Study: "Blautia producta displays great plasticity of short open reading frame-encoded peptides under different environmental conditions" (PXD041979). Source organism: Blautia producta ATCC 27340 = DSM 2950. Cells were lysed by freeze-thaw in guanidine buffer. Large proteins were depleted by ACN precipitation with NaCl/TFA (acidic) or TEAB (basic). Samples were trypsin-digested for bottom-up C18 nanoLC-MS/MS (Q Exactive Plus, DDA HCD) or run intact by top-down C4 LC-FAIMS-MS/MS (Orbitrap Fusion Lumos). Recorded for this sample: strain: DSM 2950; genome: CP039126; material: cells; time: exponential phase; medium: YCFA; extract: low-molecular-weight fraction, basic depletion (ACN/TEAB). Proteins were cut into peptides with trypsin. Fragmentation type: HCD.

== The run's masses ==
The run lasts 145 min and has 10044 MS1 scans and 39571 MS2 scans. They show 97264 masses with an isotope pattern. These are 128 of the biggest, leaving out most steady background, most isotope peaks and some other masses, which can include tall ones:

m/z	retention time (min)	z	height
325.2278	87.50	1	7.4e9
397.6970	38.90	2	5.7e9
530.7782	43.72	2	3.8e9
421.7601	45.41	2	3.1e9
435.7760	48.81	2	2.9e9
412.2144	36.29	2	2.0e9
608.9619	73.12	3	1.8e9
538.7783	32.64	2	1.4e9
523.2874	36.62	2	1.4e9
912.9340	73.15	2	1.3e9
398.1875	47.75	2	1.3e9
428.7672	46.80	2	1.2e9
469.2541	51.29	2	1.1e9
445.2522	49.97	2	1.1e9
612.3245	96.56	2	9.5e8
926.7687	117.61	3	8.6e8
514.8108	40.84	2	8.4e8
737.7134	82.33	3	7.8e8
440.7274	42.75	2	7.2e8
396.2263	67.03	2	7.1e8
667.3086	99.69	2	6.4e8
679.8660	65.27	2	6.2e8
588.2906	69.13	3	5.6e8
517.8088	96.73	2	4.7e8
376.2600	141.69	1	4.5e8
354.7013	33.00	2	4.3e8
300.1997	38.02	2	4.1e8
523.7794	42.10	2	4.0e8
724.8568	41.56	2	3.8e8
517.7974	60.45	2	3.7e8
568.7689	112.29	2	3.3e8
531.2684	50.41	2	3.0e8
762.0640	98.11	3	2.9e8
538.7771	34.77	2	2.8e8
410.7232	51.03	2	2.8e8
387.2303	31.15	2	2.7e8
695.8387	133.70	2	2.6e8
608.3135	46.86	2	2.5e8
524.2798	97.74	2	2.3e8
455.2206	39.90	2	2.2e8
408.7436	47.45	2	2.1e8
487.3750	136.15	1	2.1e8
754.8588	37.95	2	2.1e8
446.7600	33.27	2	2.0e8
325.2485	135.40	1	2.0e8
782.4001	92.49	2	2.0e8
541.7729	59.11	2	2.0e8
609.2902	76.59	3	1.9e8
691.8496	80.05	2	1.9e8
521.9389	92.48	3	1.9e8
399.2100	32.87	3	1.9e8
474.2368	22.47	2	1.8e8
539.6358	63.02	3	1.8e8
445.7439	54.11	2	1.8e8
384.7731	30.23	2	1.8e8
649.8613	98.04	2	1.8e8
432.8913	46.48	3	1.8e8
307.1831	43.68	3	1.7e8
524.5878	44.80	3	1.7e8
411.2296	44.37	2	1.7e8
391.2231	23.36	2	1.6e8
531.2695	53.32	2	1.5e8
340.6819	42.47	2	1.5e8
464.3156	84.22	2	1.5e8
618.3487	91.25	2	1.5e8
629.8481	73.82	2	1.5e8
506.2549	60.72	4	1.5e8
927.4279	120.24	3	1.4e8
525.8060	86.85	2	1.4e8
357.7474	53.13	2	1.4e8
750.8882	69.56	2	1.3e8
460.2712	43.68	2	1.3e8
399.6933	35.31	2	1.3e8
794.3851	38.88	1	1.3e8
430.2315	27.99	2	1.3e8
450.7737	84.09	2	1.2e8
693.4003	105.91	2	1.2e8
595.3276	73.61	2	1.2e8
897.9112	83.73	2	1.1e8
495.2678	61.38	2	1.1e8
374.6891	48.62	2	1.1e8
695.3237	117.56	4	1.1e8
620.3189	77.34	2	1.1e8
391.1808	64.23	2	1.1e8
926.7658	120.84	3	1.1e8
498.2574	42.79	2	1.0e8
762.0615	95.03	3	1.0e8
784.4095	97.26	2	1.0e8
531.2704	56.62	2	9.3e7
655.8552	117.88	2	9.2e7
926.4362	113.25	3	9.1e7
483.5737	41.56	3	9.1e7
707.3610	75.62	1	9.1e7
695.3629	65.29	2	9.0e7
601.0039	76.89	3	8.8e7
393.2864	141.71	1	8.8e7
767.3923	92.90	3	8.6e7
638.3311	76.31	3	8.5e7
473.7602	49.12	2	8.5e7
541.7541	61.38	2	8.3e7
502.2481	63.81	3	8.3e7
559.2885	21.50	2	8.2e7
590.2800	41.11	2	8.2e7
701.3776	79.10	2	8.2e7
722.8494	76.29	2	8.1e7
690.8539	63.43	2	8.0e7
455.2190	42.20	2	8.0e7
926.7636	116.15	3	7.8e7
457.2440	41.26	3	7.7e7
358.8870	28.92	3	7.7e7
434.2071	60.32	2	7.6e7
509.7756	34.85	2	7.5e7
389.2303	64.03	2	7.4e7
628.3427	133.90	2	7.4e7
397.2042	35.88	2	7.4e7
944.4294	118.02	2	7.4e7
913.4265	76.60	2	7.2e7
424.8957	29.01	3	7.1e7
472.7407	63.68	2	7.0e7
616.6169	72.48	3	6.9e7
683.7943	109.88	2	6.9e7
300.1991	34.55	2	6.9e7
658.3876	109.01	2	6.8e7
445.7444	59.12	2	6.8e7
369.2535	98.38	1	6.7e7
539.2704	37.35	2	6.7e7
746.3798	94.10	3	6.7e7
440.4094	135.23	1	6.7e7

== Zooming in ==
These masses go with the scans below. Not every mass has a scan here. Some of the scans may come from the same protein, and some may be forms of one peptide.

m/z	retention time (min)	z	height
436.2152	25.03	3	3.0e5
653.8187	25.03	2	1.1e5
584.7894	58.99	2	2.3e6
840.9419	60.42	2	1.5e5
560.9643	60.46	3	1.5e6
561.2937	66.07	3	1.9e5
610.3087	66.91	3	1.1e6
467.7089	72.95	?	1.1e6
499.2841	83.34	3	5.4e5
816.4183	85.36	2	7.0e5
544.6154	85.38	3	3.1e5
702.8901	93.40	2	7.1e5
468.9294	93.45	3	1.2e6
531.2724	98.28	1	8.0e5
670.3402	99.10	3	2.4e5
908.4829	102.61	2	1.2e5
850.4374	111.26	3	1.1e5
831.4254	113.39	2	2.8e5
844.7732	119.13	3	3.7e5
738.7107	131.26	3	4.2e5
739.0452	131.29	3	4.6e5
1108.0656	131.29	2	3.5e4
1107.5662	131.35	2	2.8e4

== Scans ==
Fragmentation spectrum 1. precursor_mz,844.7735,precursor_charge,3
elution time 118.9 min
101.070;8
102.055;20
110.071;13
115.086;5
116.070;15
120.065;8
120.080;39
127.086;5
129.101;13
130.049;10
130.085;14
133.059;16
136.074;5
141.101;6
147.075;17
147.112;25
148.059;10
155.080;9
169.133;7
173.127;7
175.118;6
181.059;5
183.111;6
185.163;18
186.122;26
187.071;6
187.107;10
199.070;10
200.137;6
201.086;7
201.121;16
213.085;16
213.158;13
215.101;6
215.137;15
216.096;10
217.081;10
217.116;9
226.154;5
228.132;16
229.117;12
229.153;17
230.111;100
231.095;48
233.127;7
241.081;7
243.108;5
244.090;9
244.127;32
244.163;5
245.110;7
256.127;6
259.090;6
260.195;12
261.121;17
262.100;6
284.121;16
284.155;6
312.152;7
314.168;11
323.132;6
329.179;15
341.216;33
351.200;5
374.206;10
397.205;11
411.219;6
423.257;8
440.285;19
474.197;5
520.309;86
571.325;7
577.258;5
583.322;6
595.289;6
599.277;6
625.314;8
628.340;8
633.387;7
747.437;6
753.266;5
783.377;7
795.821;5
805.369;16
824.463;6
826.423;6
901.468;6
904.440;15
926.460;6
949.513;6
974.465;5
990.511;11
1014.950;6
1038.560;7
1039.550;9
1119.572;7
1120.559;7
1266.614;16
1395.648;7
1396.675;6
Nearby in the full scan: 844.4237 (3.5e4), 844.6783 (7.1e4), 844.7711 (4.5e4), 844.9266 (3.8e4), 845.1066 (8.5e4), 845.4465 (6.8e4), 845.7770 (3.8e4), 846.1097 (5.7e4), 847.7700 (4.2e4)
Labelled peaks:
ion	m/z
y1	147.11
y2	260.20
y3	423.26
y4	520.31
y5	633.39
y6	747.44
y8	990.51
y9	1119.57
y10	1266.61
y11	1395.65
y13++	805.37
y15++	904.44
b2	213.16
b3	341.22
b4	440.29
b5	571.33
b6	628.34
b8	824.46
b10	1038.56
y1-H2O	129.10
y1-NH3	130.09
y10-NH3++	625.31
a2	185.16
int(VVD)	314.17
int(LPY)	374.21
int(PVVD)	411.22
imm Q	101.07
imm E	102.06
imm F	120.08
imm Y	136.07
Suggested sequence: IVQVMGPVVDVEFEDQNLPYIK (prob. 99%)

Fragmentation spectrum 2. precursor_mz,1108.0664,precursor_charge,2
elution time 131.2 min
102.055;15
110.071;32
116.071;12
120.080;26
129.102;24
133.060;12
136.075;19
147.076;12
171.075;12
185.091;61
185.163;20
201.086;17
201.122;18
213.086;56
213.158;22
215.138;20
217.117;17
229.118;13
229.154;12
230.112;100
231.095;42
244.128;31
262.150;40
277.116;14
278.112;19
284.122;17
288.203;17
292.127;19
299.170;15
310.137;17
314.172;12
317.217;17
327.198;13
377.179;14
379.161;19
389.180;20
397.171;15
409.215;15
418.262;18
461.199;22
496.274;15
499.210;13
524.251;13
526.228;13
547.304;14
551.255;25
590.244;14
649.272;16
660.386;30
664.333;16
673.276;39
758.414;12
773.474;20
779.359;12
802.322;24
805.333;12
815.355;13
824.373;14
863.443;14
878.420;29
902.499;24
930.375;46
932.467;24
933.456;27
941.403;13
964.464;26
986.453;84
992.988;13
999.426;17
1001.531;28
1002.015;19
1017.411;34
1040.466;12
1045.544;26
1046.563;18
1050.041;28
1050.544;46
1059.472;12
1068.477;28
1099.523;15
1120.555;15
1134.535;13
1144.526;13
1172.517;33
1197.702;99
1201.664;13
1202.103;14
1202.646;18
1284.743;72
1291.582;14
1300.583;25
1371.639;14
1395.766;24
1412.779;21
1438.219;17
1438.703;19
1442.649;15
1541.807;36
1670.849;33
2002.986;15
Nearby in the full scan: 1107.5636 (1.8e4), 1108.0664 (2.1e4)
Labelled peaks:
ion	m/z
y3	317.22
y4	418.26
y5	547.30
y6	660.39
y7	773.47
y8	902.50
y11	1197.70
y12	1284.74
y13	1412.78
y14	1541.81
y15	1670.85
y18++	1001.53
y19++	1050.04
b2	213.09
b3	310.14
b4	397.17
b6	673.28
b7	802.32
b8	930.38
b9	1017.41
y1-H2O	129.10
y13-NH3	1395.77
y18-NH3++	992.99
b3-H2O	292.13
b4-H2O	379.16
b5-H2O	526.23
a2	185.09
int(PSFE)	461.20
int(PSFEE)	590.24
imm E	102.06
imm F	120.08
y19++ iso1	1050.54
Suggested sequence: DPPSFEEQSPVVEILETGIK picked at isotope +1 (prob. 99%)

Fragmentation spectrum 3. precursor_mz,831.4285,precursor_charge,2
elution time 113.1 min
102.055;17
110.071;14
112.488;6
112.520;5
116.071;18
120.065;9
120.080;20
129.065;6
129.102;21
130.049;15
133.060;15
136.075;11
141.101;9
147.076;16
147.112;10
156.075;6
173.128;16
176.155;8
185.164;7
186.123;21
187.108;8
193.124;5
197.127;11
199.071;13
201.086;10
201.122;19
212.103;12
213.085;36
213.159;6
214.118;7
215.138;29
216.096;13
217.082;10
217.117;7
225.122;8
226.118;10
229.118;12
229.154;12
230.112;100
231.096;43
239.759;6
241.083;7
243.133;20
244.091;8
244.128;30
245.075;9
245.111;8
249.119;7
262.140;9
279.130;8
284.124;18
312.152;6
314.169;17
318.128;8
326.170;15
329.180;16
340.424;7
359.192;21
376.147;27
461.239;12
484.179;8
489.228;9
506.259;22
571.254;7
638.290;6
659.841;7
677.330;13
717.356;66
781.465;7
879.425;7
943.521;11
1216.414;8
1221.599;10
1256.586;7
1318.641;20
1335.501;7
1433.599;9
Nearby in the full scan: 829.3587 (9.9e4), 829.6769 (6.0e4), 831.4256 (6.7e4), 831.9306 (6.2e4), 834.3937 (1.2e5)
Labelled peaks:
ion	m/z
y1	147.11
y2	262.14
y4	506.26
y6	717.36
y8	943.52
y10	1221.60
y11++	659.84
b2	243.13
y1-H2O	129.10
y2-H2O	244.13
y2-NH3	245.11
y4-NH3	489.23
b2-H2O	225.12
b3-H2O	326.17
a1	102.06
a2	215.14
int(PDY)	376.15
imm F	120.08
imm Y	136.08
Suggested sequence: ELTPDYIIPNPFDK (prob. 90%)

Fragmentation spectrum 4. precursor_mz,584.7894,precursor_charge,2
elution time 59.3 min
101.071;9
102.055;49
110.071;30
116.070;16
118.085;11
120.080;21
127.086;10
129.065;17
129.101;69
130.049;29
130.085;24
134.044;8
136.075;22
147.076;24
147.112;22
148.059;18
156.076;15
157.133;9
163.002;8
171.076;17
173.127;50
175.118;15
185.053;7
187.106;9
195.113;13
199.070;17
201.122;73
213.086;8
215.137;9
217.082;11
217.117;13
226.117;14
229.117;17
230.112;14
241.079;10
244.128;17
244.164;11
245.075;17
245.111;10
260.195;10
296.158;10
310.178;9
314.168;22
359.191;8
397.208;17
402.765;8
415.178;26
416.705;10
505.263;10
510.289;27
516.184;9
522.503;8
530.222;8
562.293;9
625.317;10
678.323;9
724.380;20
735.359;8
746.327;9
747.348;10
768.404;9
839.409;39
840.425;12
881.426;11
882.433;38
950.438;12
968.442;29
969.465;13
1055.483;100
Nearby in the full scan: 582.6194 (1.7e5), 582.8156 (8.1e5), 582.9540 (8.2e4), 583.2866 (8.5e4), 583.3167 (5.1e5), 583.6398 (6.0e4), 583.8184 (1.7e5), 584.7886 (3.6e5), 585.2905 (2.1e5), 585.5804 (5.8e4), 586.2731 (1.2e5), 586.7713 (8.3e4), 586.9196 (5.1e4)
Labelled peaks:
ion	m/z
y1	147.11
y2	310.18
y3	397.21
y4	510.29
y5	625.32
y6	724.38
y7	839.41
y8	968.44
y9	1055.48
b2	201.12
y1-H2O	129.10
y1-NH3	130.09
y8-H2O	950.44
a2	173.13
imm E	102.06
imm Y	136.08
Suggested sequence: ISEDVDLSYK (prob. 99%)

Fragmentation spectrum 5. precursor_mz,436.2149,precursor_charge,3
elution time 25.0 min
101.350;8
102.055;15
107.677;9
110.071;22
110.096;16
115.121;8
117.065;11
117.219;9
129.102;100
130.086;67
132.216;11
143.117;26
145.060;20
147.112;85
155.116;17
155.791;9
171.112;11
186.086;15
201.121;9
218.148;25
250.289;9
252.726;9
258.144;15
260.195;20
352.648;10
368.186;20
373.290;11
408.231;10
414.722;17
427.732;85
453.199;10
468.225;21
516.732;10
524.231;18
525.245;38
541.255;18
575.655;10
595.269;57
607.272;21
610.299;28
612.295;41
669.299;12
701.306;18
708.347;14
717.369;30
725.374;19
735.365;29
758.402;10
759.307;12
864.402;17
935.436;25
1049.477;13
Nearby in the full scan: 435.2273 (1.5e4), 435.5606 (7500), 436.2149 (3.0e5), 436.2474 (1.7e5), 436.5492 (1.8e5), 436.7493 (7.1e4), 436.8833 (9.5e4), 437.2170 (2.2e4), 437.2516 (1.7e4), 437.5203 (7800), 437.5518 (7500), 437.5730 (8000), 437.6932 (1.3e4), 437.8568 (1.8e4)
Labelled peaks:
ion	m/z
y1	147.11
y2	218.15
y5	607.27
y6	735.37
y6++	368.19
y7	864.40
y8	935.44
y8++	468.23
y9	1049.48
y9++	525.25
y11++	610.30
b2	145.06
b3	258.14
y1-H2O	129.10
y1-NH3	130.09
y2-NH3	201.12
y9-NH3++	516.73
a2	117.07
int(GL-CO)	143.12
int(GL)	171.11
int(NA)	186.09
imm E	102.06
Suggested sequence: SGLNAEKEEMAK (prob. 99%)

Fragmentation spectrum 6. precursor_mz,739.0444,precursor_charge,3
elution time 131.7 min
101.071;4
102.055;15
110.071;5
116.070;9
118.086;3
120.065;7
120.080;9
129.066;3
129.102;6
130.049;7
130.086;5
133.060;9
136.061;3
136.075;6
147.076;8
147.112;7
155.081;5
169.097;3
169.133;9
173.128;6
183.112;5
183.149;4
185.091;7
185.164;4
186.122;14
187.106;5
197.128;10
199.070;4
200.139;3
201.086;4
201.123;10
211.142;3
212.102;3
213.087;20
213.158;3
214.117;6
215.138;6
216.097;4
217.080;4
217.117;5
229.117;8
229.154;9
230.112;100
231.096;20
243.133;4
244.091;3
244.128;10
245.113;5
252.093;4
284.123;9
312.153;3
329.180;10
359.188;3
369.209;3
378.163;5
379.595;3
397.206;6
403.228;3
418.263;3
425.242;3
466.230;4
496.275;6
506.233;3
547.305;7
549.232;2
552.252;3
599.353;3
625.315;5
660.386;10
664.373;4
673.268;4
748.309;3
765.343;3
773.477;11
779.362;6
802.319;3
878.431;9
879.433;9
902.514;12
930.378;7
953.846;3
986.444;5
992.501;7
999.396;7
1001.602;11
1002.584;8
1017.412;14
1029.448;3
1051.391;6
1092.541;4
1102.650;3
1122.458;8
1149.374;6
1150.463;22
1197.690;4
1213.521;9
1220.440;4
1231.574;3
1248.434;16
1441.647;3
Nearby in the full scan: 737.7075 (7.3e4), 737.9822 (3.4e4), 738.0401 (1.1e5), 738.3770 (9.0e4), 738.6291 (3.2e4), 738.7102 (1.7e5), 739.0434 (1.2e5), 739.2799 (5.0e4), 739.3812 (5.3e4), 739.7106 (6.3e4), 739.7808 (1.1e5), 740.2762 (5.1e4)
Labelled peaks:
ion	m/z
y1	147.11
y4	418.26
y5	547.31
y6	660.39
y7	773.48
y8	902.51
y11	1197.69
y11++	599.35
b2	213.09
b6	673.27
b7	802.32
b8	930.38
b9	1017.41
b11	1213.52
b13	1441.65
y1-H2O	129.10
y1-NH3	130.09
y4-NH3++	201.12
y18-H2O++	992.50
b9-H2O	999.40
a2	185.09
imm Q	101.07
imm E	102.06
imm F	120.08
Suggested sequence: DPPSFEEQSPVVEILETGIK picked at isotope +1 (prob. 99%)

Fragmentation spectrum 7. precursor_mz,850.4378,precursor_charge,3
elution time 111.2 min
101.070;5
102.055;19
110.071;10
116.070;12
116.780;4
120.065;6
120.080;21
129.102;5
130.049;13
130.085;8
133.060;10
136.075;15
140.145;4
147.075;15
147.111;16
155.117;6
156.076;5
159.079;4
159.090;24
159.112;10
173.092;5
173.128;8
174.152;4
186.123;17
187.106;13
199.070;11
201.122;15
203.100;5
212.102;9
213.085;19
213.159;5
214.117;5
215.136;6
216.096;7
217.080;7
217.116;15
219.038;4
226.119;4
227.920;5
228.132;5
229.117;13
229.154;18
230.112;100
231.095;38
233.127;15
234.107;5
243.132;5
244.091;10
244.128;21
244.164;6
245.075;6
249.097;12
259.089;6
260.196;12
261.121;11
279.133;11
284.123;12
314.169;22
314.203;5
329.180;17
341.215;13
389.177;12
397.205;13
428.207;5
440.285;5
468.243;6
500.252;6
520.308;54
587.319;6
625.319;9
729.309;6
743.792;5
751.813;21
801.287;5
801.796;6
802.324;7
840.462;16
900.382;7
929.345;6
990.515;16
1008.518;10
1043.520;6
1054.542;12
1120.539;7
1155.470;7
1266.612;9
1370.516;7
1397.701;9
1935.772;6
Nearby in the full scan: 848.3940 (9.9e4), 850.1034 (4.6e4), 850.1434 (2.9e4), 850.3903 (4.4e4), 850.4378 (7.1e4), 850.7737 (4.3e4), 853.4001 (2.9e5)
Labelled peaks:
ion	m/z
y1	147.11
y2	260.20
y4	520.31
y8	990.52
y10	1266.61
b2	213.16
b3	341.22
b4	440.29
b5	587.32
b8	840.46
b10	1054.54
y1-H2O	129.10
y1-NH3	130.09
int(VVD)	314.17
imm Q	101.07
imm E	102.06
imm F	120.08
imm Y	136.08
Suggested sequence: IVQVM[Oxidation]GPVVDVEFEDQNLPYIK picked at isotope +1 (prob. 98%)

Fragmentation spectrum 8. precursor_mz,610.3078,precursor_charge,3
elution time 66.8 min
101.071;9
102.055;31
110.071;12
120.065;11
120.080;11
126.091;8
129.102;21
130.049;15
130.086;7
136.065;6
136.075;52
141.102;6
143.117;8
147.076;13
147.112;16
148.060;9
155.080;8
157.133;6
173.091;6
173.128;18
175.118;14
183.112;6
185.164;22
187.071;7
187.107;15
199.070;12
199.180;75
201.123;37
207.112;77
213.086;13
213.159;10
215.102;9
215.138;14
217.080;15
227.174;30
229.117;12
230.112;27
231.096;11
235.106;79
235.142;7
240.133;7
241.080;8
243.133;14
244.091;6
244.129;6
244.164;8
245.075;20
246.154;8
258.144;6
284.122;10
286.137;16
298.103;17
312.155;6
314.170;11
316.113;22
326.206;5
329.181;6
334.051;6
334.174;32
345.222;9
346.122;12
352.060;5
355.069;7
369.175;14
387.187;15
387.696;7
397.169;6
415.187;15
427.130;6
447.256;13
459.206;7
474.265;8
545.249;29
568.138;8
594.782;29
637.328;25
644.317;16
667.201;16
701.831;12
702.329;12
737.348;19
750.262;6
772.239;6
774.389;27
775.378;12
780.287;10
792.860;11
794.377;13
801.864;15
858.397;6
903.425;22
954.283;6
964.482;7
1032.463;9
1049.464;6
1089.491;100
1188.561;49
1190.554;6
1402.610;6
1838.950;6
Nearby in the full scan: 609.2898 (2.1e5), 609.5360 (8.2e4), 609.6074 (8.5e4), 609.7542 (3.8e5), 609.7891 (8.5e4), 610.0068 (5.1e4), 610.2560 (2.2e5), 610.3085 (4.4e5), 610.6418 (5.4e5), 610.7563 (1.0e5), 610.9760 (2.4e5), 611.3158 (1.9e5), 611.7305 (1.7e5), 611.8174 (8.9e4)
Labelled peaks:
ion	m/z
y1	175.12
y2	246.15
y3	345.22
y4	474.27
y5	637.33
y6	774.39
y6++	387.70
y7	903.43
y8	1032.46
y9	1089.49
y9++	545.25
y10	1188.56
y10++	594.78
y11++	644.32
y12++	701.83
y13++	737.35
y14++	801.86
b2	227.17
y14-H2O++	792.86
a2	199.18
int(ADV)	286.14
int(EAD-H2O)	298.10
int(LEA)	314.17
int(EAD)	316.11
imm E	102.06
imm H	110.07
imm Y	136.08
y12++ iso1	702.33
Suggested sequence: ILEADVVGEEHYEVAR (prob. 99%)

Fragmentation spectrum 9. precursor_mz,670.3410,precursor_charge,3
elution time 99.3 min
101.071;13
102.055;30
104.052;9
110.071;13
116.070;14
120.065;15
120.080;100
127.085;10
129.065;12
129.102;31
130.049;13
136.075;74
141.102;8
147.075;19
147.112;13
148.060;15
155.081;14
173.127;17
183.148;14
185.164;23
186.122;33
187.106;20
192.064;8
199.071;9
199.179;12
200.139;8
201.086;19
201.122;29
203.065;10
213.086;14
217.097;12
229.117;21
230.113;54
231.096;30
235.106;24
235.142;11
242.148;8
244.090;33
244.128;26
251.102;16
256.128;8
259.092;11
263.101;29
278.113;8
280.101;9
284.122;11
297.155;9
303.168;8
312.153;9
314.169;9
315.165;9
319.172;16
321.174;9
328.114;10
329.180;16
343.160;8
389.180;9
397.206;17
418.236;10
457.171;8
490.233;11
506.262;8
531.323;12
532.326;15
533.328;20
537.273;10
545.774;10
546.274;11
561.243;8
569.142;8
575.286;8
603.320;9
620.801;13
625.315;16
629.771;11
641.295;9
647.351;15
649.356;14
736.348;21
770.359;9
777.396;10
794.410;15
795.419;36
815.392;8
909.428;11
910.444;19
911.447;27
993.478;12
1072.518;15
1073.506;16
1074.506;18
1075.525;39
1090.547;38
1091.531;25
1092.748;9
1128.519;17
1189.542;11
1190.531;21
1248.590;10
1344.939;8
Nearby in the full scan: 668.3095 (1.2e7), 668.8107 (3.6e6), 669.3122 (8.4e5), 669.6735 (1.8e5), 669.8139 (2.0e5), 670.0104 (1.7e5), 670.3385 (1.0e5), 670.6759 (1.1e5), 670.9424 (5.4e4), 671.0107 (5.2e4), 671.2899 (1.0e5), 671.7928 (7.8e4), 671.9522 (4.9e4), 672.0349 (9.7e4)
Labelled peaks:
ion	m/z
y1	147.11
y4	506.26
y6	736.35
y9	993.48
y10	1090.55
y10++	545.77
y12	1248.59
b2	129.07
b3	244.09
b4	343.16
b5	490.23
b6	603.32
y1-H2O	129.10
y10-H2O	1072.52
y10-NH3	1073.51
y10-NH3++	537.27
a2	101.07
a4	315.17
int(GVS)	244.13
int(SAP)	256.13
imm E	102.06
imm M	104.05
imm F	120.08
y10++ iso1	546.27
y10-NH3 iso1	1074.51
Suggested sequence: GADVFIGVSAPGTVTEEMVK picked at isotope +2 (prob. 99%)

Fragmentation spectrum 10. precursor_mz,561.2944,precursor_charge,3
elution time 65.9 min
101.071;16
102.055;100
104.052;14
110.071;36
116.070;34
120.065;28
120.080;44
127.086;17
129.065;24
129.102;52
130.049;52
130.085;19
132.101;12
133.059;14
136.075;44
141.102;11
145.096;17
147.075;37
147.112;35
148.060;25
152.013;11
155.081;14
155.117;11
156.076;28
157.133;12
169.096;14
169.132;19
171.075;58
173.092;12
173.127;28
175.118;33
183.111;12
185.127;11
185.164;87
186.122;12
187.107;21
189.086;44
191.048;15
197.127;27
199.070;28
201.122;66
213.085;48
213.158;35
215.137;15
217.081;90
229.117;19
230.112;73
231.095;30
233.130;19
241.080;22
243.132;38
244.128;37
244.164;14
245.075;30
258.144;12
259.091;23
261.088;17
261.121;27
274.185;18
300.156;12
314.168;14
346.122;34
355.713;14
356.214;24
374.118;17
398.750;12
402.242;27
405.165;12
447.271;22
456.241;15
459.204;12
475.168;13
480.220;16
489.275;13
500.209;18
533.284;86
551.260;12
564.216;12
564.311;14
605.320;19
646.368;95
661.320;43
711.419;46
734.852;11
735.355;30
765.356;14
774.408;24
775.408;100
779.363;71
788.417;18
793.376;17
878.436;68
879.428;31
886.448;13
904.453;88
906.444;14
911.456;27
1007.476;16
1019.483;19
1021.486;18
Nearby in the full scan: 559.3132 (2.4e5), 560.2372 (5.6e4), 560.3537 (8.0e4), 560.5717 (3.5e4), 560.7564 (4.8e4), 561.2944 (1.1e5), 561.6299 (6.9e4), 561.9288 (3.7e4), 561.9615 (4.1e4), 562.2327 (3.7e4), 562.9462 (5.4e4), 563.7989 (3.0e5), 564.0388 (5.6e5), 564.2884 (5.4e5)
Labelled peaks:
ion	m/z
y1	175.12
y2	274.19
y4	489.28
y6	661.32
y7	774.41
y8	911.46
y8++	456.24
y11++	605.32
y13++	735.36
b2	213.16
a2	185.16
imm Q	101.07
imm E	102.06
imm M	104.05
imm H	110.07
Suggested sequence: LVMEVAQHIGN[Deamidated]NTVR (prob. 85%)

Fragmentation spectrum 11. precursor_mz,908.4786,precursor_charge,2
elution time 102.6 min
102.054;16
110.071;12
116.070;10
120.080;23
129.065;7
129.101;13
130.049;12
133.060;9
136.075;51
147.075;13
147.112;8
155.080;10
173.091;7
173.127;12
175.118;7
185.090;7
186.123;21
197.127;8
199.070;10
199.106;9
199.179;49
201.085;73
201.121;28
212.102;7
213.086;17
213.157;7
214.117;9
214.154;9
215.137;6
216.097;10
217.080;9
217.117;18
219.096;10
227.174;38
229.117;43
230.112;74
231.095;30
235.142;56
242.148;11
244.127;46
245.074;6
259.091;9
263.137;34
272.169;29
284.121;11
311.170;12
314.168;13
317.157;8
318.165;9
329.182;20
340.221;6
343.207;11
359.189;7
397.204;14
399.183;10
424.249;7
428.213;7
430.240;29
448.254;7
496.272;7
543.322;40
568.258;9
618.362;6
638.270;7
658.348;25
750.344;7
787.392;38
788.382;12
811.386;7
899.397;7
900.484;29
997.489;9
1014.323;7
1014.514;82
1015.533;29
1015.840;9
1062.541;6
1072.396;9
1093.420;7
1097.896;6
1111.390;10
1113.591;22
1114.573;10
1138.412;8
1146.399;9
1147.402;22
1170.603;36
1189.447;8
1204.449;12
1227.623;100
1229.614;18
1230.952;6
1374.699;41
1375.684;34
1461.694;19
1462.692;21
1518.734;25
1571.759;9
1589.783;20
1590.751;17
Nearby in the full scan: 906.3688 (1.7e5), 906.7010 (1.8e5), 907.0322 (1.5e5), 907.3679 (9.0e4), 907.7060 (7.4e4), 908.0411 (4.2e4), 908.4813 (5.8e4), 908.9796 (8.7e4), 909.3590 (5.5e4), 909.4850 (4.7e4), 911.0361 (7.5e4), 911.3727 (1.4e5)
Labelled peaks:
ion	m/z
y1	175.12
y2	272.17
y3	343.21
y4	430.24
y5	543.32
y6	658.35
y7	787.39
y8	900.48
y9	1014.51
y10	1113.59
y11	1170.60
y12	1227.62
y13	1374.70
y15	1518.73
y16	1589.78
b2	227.17
y9-NH3	997.49
y16-H2O	1571.76
b5-H2O	424.25
a2	199.18
int(GGV)	214.12
int(AGS)	216.10
int(LAG)	242.15
int(LAGS)	329.18
imm E	102.05
imm F	120.08
Suggested sequence: LLAGSFGGVNLEDISAPR (prob. 90%)

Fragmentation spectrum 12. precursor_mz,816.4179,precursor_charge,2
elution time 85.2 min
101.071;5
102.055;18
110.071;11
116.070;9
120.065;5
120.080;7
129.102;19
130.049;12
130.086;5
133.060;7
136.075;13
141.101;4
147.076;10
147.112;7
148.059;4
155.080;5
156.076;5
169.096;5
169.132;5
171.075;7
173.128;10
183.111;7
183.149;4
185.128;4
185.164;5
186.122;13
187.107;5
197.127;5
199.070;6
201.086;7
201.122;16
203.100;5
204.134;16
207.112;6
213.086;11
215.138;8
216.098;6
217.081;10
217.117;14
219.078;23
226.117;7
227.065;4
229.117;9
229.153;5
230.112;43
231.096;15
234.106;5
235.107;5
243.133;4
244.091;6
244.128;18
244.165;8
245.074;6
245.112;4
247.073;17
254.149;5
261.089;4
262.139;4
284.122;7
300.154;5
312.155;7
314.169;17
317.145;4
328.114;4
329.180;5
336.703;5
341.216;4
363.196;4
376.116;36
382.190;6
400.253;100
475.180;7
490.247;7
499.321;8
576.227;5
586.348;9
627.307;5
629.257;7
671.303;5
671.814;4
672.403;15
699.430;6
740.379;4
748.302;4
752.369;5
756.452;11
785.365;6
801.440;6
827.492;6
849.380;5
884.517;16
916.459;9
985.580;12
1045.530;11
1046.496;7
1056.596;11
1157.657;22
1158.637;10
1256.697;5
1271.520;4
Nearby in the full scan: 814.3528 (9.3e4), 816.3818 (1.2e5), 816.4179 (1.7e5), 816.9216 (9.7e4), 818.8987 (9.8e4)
Labelled peaks:
ion	m/z
y1	147.11
y2	204.13
y4	400.25
y5	499.32
y6	586.35
y7	699.43
y8	756.45
y9	827.49
y10	884.52
y11	985.58
y12	1056.60
y13	1157.66
y14	1256.70
b2	247.07
b3	376.12
b4	475.18
b5	576.23
b7	748.30
b11	1046.50
y1-H2O	129.10
y1-NH3	130.09
y2-H2O	186.12
y2-NH3	187.11
b6-H2O	629.26
a2	219.08
int(ATG)	230.11
int(PVG)	254.15
int(AGIS)	329.18
imm E	102.06
Suggested sequence: DMEVTATGAGISVPVGK (prob. 99%)

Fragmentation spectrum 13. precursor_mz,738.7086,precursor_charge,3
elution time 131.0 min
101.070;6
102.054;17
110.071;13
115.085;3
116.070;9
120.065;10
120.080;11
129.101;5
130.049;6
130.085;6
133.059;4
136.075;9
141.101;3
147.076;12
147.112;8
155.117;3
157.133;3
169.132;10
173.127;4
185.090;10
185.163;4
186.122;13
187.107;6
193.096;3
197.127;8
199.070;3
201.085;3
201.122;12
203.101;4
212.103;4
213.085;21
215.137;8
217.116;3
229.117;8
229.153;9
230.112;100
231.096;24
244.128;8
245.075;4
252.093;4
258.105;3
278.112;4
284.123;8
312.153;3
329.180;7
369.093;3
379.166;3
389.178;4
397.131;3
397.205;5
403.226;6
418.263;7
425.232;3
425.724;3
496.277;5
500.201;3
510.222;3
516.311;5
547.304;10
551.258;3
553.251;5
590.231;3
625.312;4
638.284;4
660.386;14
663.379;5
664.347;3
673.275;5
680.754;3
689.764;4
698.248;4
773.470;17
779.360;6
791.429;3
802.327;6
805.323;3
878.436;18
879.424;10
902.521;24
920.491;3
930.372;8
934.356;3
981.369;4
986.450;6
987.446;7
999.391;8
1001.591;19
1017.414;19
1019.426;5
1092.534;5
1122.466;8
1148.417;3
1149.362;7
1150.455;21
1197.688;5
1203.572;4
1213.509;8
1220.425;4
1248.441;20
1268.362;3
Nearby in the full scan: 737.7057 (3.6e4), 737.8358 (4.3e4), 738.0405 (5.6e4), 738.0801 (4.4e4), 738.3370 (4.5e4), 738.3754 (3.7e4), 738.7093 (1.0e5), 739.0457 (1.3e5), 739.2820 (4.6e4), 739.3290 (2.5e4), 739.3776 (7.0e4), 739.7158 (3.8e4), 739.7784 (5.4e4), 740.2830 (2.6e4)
Labelled peaks:
ion	m/z
y1	147.11
y4	418.26
y5	547.30
y6	660.39
y7	773.47
y8	902.52
y9	1001.59
y11	1197.69
b2	213.09
b6	673.28
b7	802.33
b8	930.37
b9	1017.41
b11	1213.51
y1-H2O	129.10
y1-NH3	130.09
y4-NH3++	201.12
b4-H2O	379.17
b9-H2O	999.39
a2	185.09
imm Q	101.07
imm E	102.05
imm F	120.08
Suggested sequence: DPPSFEEQSPVVEILETGIK (prob. 99%)

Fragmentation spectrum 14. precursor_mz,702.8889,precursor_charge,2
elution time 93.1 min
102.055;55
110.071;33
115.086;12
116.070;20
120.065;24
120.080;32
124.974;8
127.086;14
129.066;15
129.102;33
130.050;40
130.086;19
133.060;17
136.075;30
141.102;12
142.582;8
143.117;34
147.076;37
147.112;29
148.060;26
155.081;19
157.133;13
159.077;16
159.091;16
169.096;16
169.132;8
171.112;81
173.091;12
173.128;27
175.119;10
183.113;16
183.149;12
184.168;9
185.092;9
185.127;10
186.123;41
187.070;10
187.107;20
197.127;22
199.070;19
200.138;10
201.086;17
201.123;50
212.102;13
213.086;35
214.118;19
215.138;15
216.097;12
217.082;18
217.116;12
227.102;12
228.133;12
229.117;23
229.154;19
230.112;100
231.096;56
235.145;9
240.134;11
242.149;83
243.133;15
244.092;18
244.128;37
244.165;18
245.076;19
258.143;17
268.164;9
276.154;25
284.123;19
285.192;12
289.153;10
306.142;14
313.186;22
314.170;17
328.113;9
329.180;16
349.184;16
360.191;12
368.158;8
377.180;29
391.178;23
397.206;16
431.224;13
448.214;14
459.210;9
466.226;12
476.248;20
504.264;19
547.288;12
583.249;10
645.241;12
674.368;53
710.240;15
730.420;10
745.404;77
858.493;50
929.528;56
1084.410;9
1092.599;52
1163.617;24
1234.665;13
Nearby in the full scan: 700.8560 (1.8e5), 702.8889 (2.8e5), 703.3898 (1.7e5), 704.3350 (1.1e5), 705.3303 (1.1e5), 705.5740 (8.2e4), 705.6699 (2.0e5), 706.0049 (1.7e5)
Labelled peaks:
ion	m/z
y1	147.11
y2	276.15
y3	391.18
y4	504.26
y6	674.37
y7	745.40
y8	858.49
y9	929.53
y10	1092.60
y11	1163.62
y12	1234.67
b2	171.11
b3	242.15
b4	313.19
b5	476.25
b6	547.29
y1-H2O	129.10
y1-NH3	130.09
y2-H2O	258.14
a2	143.12
a4	285.19
int(AAA)	214.12
int(AAY)	306.14
int(AAAY)	377.18
imm E	102.06
imm Y	136.08
Suggested sequence: VAAAYAIAGLIDEK (prob. 99%)

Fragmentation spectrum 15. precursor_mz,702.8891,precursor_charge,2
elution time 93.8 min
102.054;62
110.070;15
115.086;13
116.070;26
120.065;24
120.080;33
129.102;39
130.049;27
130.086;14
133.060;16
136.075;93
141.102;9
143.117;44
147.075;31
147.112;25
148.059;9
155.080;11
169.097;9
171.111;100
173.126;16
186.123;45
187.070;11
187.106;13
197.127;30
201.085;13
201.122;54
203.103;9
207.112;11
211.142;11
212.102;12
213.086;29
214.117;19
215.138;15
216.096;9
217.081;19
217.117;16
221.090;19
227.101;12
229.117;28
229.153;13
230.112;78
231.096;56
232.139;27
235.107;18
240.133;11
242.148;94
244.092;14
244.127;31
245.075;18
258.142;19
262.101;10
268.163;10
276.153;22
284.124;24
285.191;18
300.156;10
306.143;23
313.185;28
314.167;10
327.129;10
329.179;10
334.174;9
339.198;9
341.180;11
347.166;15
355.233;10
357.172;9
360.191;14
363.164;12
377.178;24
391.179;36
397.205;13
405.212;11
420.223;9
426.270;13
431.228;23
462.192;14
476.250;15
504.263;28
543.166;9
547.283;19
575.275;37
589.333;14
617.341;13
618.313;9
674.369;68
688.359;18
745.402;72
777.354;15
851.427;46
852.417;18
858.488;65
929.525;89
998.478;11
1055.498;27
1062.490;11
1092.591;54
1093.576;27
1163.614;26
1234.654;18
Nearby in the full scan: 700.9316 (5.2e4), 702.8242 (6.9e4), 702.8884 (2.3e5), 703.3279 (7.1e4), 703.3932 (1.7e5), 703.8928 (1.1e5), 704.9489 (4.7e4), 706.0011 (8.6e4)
Same precursor as scan 14. Recurring here: that scan's y4, y6, y7, y8, y9, y10, y11 and y12.
Labelled peaks:
ion	m/z
y1	147.11
y2	276.15
y3	391.18
y4	504.26
y5	617.34
y6	674.37
y7	745.40
y8	858.49
y9	929.53
y10	1092.59
y11	1163.61
y12	1234.65
b2	171.11
b3	242.15
b4	313.19
b5	476.25
b6	547.28
y1-H2O	129.10
y1-NH3	130.09
y2-H2O	258.14
a2	143.12
a4	285.19
int(AAA)	214.12
int(AAY)	306.14
int(IAGL)	355.23
int(AAAY)	377.18
imm E	102.05
imm Y	136.08
Suggested sequence: VAAAYAIAGLIDEK (prob. 99%)

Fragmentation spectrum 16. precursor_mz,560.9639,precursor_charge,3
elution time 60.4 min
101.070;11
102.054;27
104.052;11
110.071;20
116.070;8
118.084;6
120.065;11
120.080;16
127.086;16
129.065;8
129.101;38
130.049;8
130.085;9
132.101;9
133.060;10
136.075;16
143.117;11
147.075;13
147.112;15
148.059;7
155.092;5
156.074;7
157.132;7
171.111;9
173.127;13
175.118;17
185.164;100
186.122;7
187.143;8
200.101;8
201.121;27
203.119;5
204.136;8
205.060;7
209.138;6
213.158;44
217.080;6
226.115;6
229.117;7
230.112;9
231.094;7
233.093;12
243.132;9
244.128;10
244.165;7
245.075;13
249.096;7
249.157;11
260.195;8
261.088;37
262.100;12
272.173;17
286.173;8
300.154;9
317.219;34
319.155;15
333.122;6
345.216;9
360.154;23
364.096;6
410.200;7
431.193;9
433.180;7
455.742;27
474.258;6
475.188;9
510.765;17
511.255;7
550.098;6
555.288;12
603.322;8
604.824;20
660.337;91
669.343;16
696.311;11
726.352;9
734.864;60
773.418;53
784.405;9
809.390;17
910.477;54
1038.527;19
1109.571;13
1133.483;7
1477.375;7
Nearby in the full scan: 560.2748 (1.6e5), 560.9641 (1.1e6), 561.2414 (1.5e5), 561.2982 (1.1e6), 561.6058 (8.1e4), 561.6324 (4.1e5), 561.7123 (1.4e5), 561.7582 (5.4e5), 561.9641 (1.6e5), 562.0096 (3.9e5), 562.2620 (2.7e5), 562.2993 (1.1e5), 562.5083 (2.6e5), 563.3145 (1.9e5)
Against scan 10, the neutral mass is about 0.99 Da lighter. Shared peaks include that scan's b2 and y1. Moved by the same mass, divided by the ion's charge: that scan's y6 to 660.34, y7 to 773.42, y8 to 910.48, y8++ to 455.74, y11++ to 604.82.
Labelled peaks:
ion	m/z
y1	175.12
y5	603.32
y6	660.34
y7	773.42
y8	910.48
y8++	455.74
y9	1038.53
y10	1109.57
y10++	555.29
y11++	604.82
y12++	669.34
y13++	734.86
y14++	784.41
b2	213.16
y9-H2O++	510.77
y9-NH3++	511.26
y13-NH3++	726.35
a2	185.16
int(VA-CO)	143.12
int(VA)	171.11
int(TV-CO)	173.13
int(AQ)	200.10
int(TV)	201.12
int(EV)	229.12
int(ME-CO)	233.09
int(ME)	261.09
int(EVA)	300.15
int(VME)	360.15
int(MEVA)	431.19
imm Q	101.07
imm E	102.05
imm M	104.05
imm H	110.07
Suggested sequence: LVMEVAQHIGNNTVR (prob. 99%)

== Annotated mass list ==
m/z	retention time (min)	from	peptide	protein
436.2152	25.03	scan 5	SGLNAEKEEMAK	NAD-dependent malic enzyme (A0ABX6J8A4)
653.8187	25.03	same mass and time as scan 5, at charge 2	SGLNAEKEEMAK	NAD-dependent malic enzyme (A0ABX6J8A4)
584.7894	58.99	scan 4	ISEDVDLSYK	NAD-dependent malic enzyme (A0ABX6J8A4)
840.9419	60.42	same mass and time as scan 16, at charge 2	LVMEVAQHIGNNTVR	atpD
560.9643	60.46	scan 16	LVMEVAQHIGNNTVR	atpD
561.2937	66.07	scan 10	LVMEVAQHIGN[Deamidated]NTVR	atpD
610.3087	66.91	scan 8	ILEADVVGEEHYEVAR	atpD
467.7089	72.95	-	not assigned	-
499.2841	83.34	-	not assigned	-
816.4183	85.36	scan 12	DMEVTATGAGISVPVGK	atpD
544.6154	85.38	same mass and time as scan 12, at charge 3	DMEVTATGAGISVPVGK	atpD
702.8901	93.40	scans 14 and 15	VAAAYAIAGLIDEK	NAD-dependent malic enzyme (A0ABX6J8A4)
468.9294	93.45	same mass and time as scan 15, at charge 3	VAAAYAIAGLIDEK	NAD-dependent malic enzyme (A0ABX6J8A4)
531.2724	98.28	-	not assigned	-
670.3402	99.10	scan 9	GADVFIGVSAPGTVTEEMVK picked at isotope +2	NAD-dependent malic enzyme (A0ABX6J8A4)
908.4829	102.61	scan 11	LLAGSFGGVNLEDISAPR	NAD-dependent malic enzyme (A0ABX6J8A4)
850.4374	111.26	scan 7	IVQVM[Oxidation]GPVVDVEFEDQNLPYIK picked at isotope +1	atpD
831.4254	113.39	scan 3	ELTPDYIIPNPFDK	NAD-dependent malic enzyme (A0ABX6J8A4)
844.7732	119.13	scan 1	IVQVMGPVVDVEFEDQNLPYIK	atpD
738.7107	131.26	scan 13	DPPSFEEQSPVVEILETGIK	atpD
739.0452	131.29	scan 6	DPPSFEEQSPVVEILETGIK picked at isotope +1	atpD
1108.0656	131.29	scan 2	DPPSFEEQSPVVEILETGIK picked at isotope +1	atpD
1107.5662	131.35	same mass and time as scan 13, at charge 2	DPPSFEEQSPVVEILETGIK	atpD

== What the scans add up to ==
- Scans 1, 2, 6, 7, 8, 10, 12, 13 and 16: 5 peptides of ATP synthase subunit beta (atpD, A0ABX6J4I0). These scans cover residues 6-27, 39-53, 66-82, 113-132 and 345-360 of its 462 residues.
- Scans 3, 4, 5, 9, 11, 14 and 15: 6 peptides of NAD-dependent malic enzyme (GXM18_12955, A0ABX6J8A4). These scans cover residues 47-56, 122-139, 225-236, 253-272 and 341-368 of its 390 residues.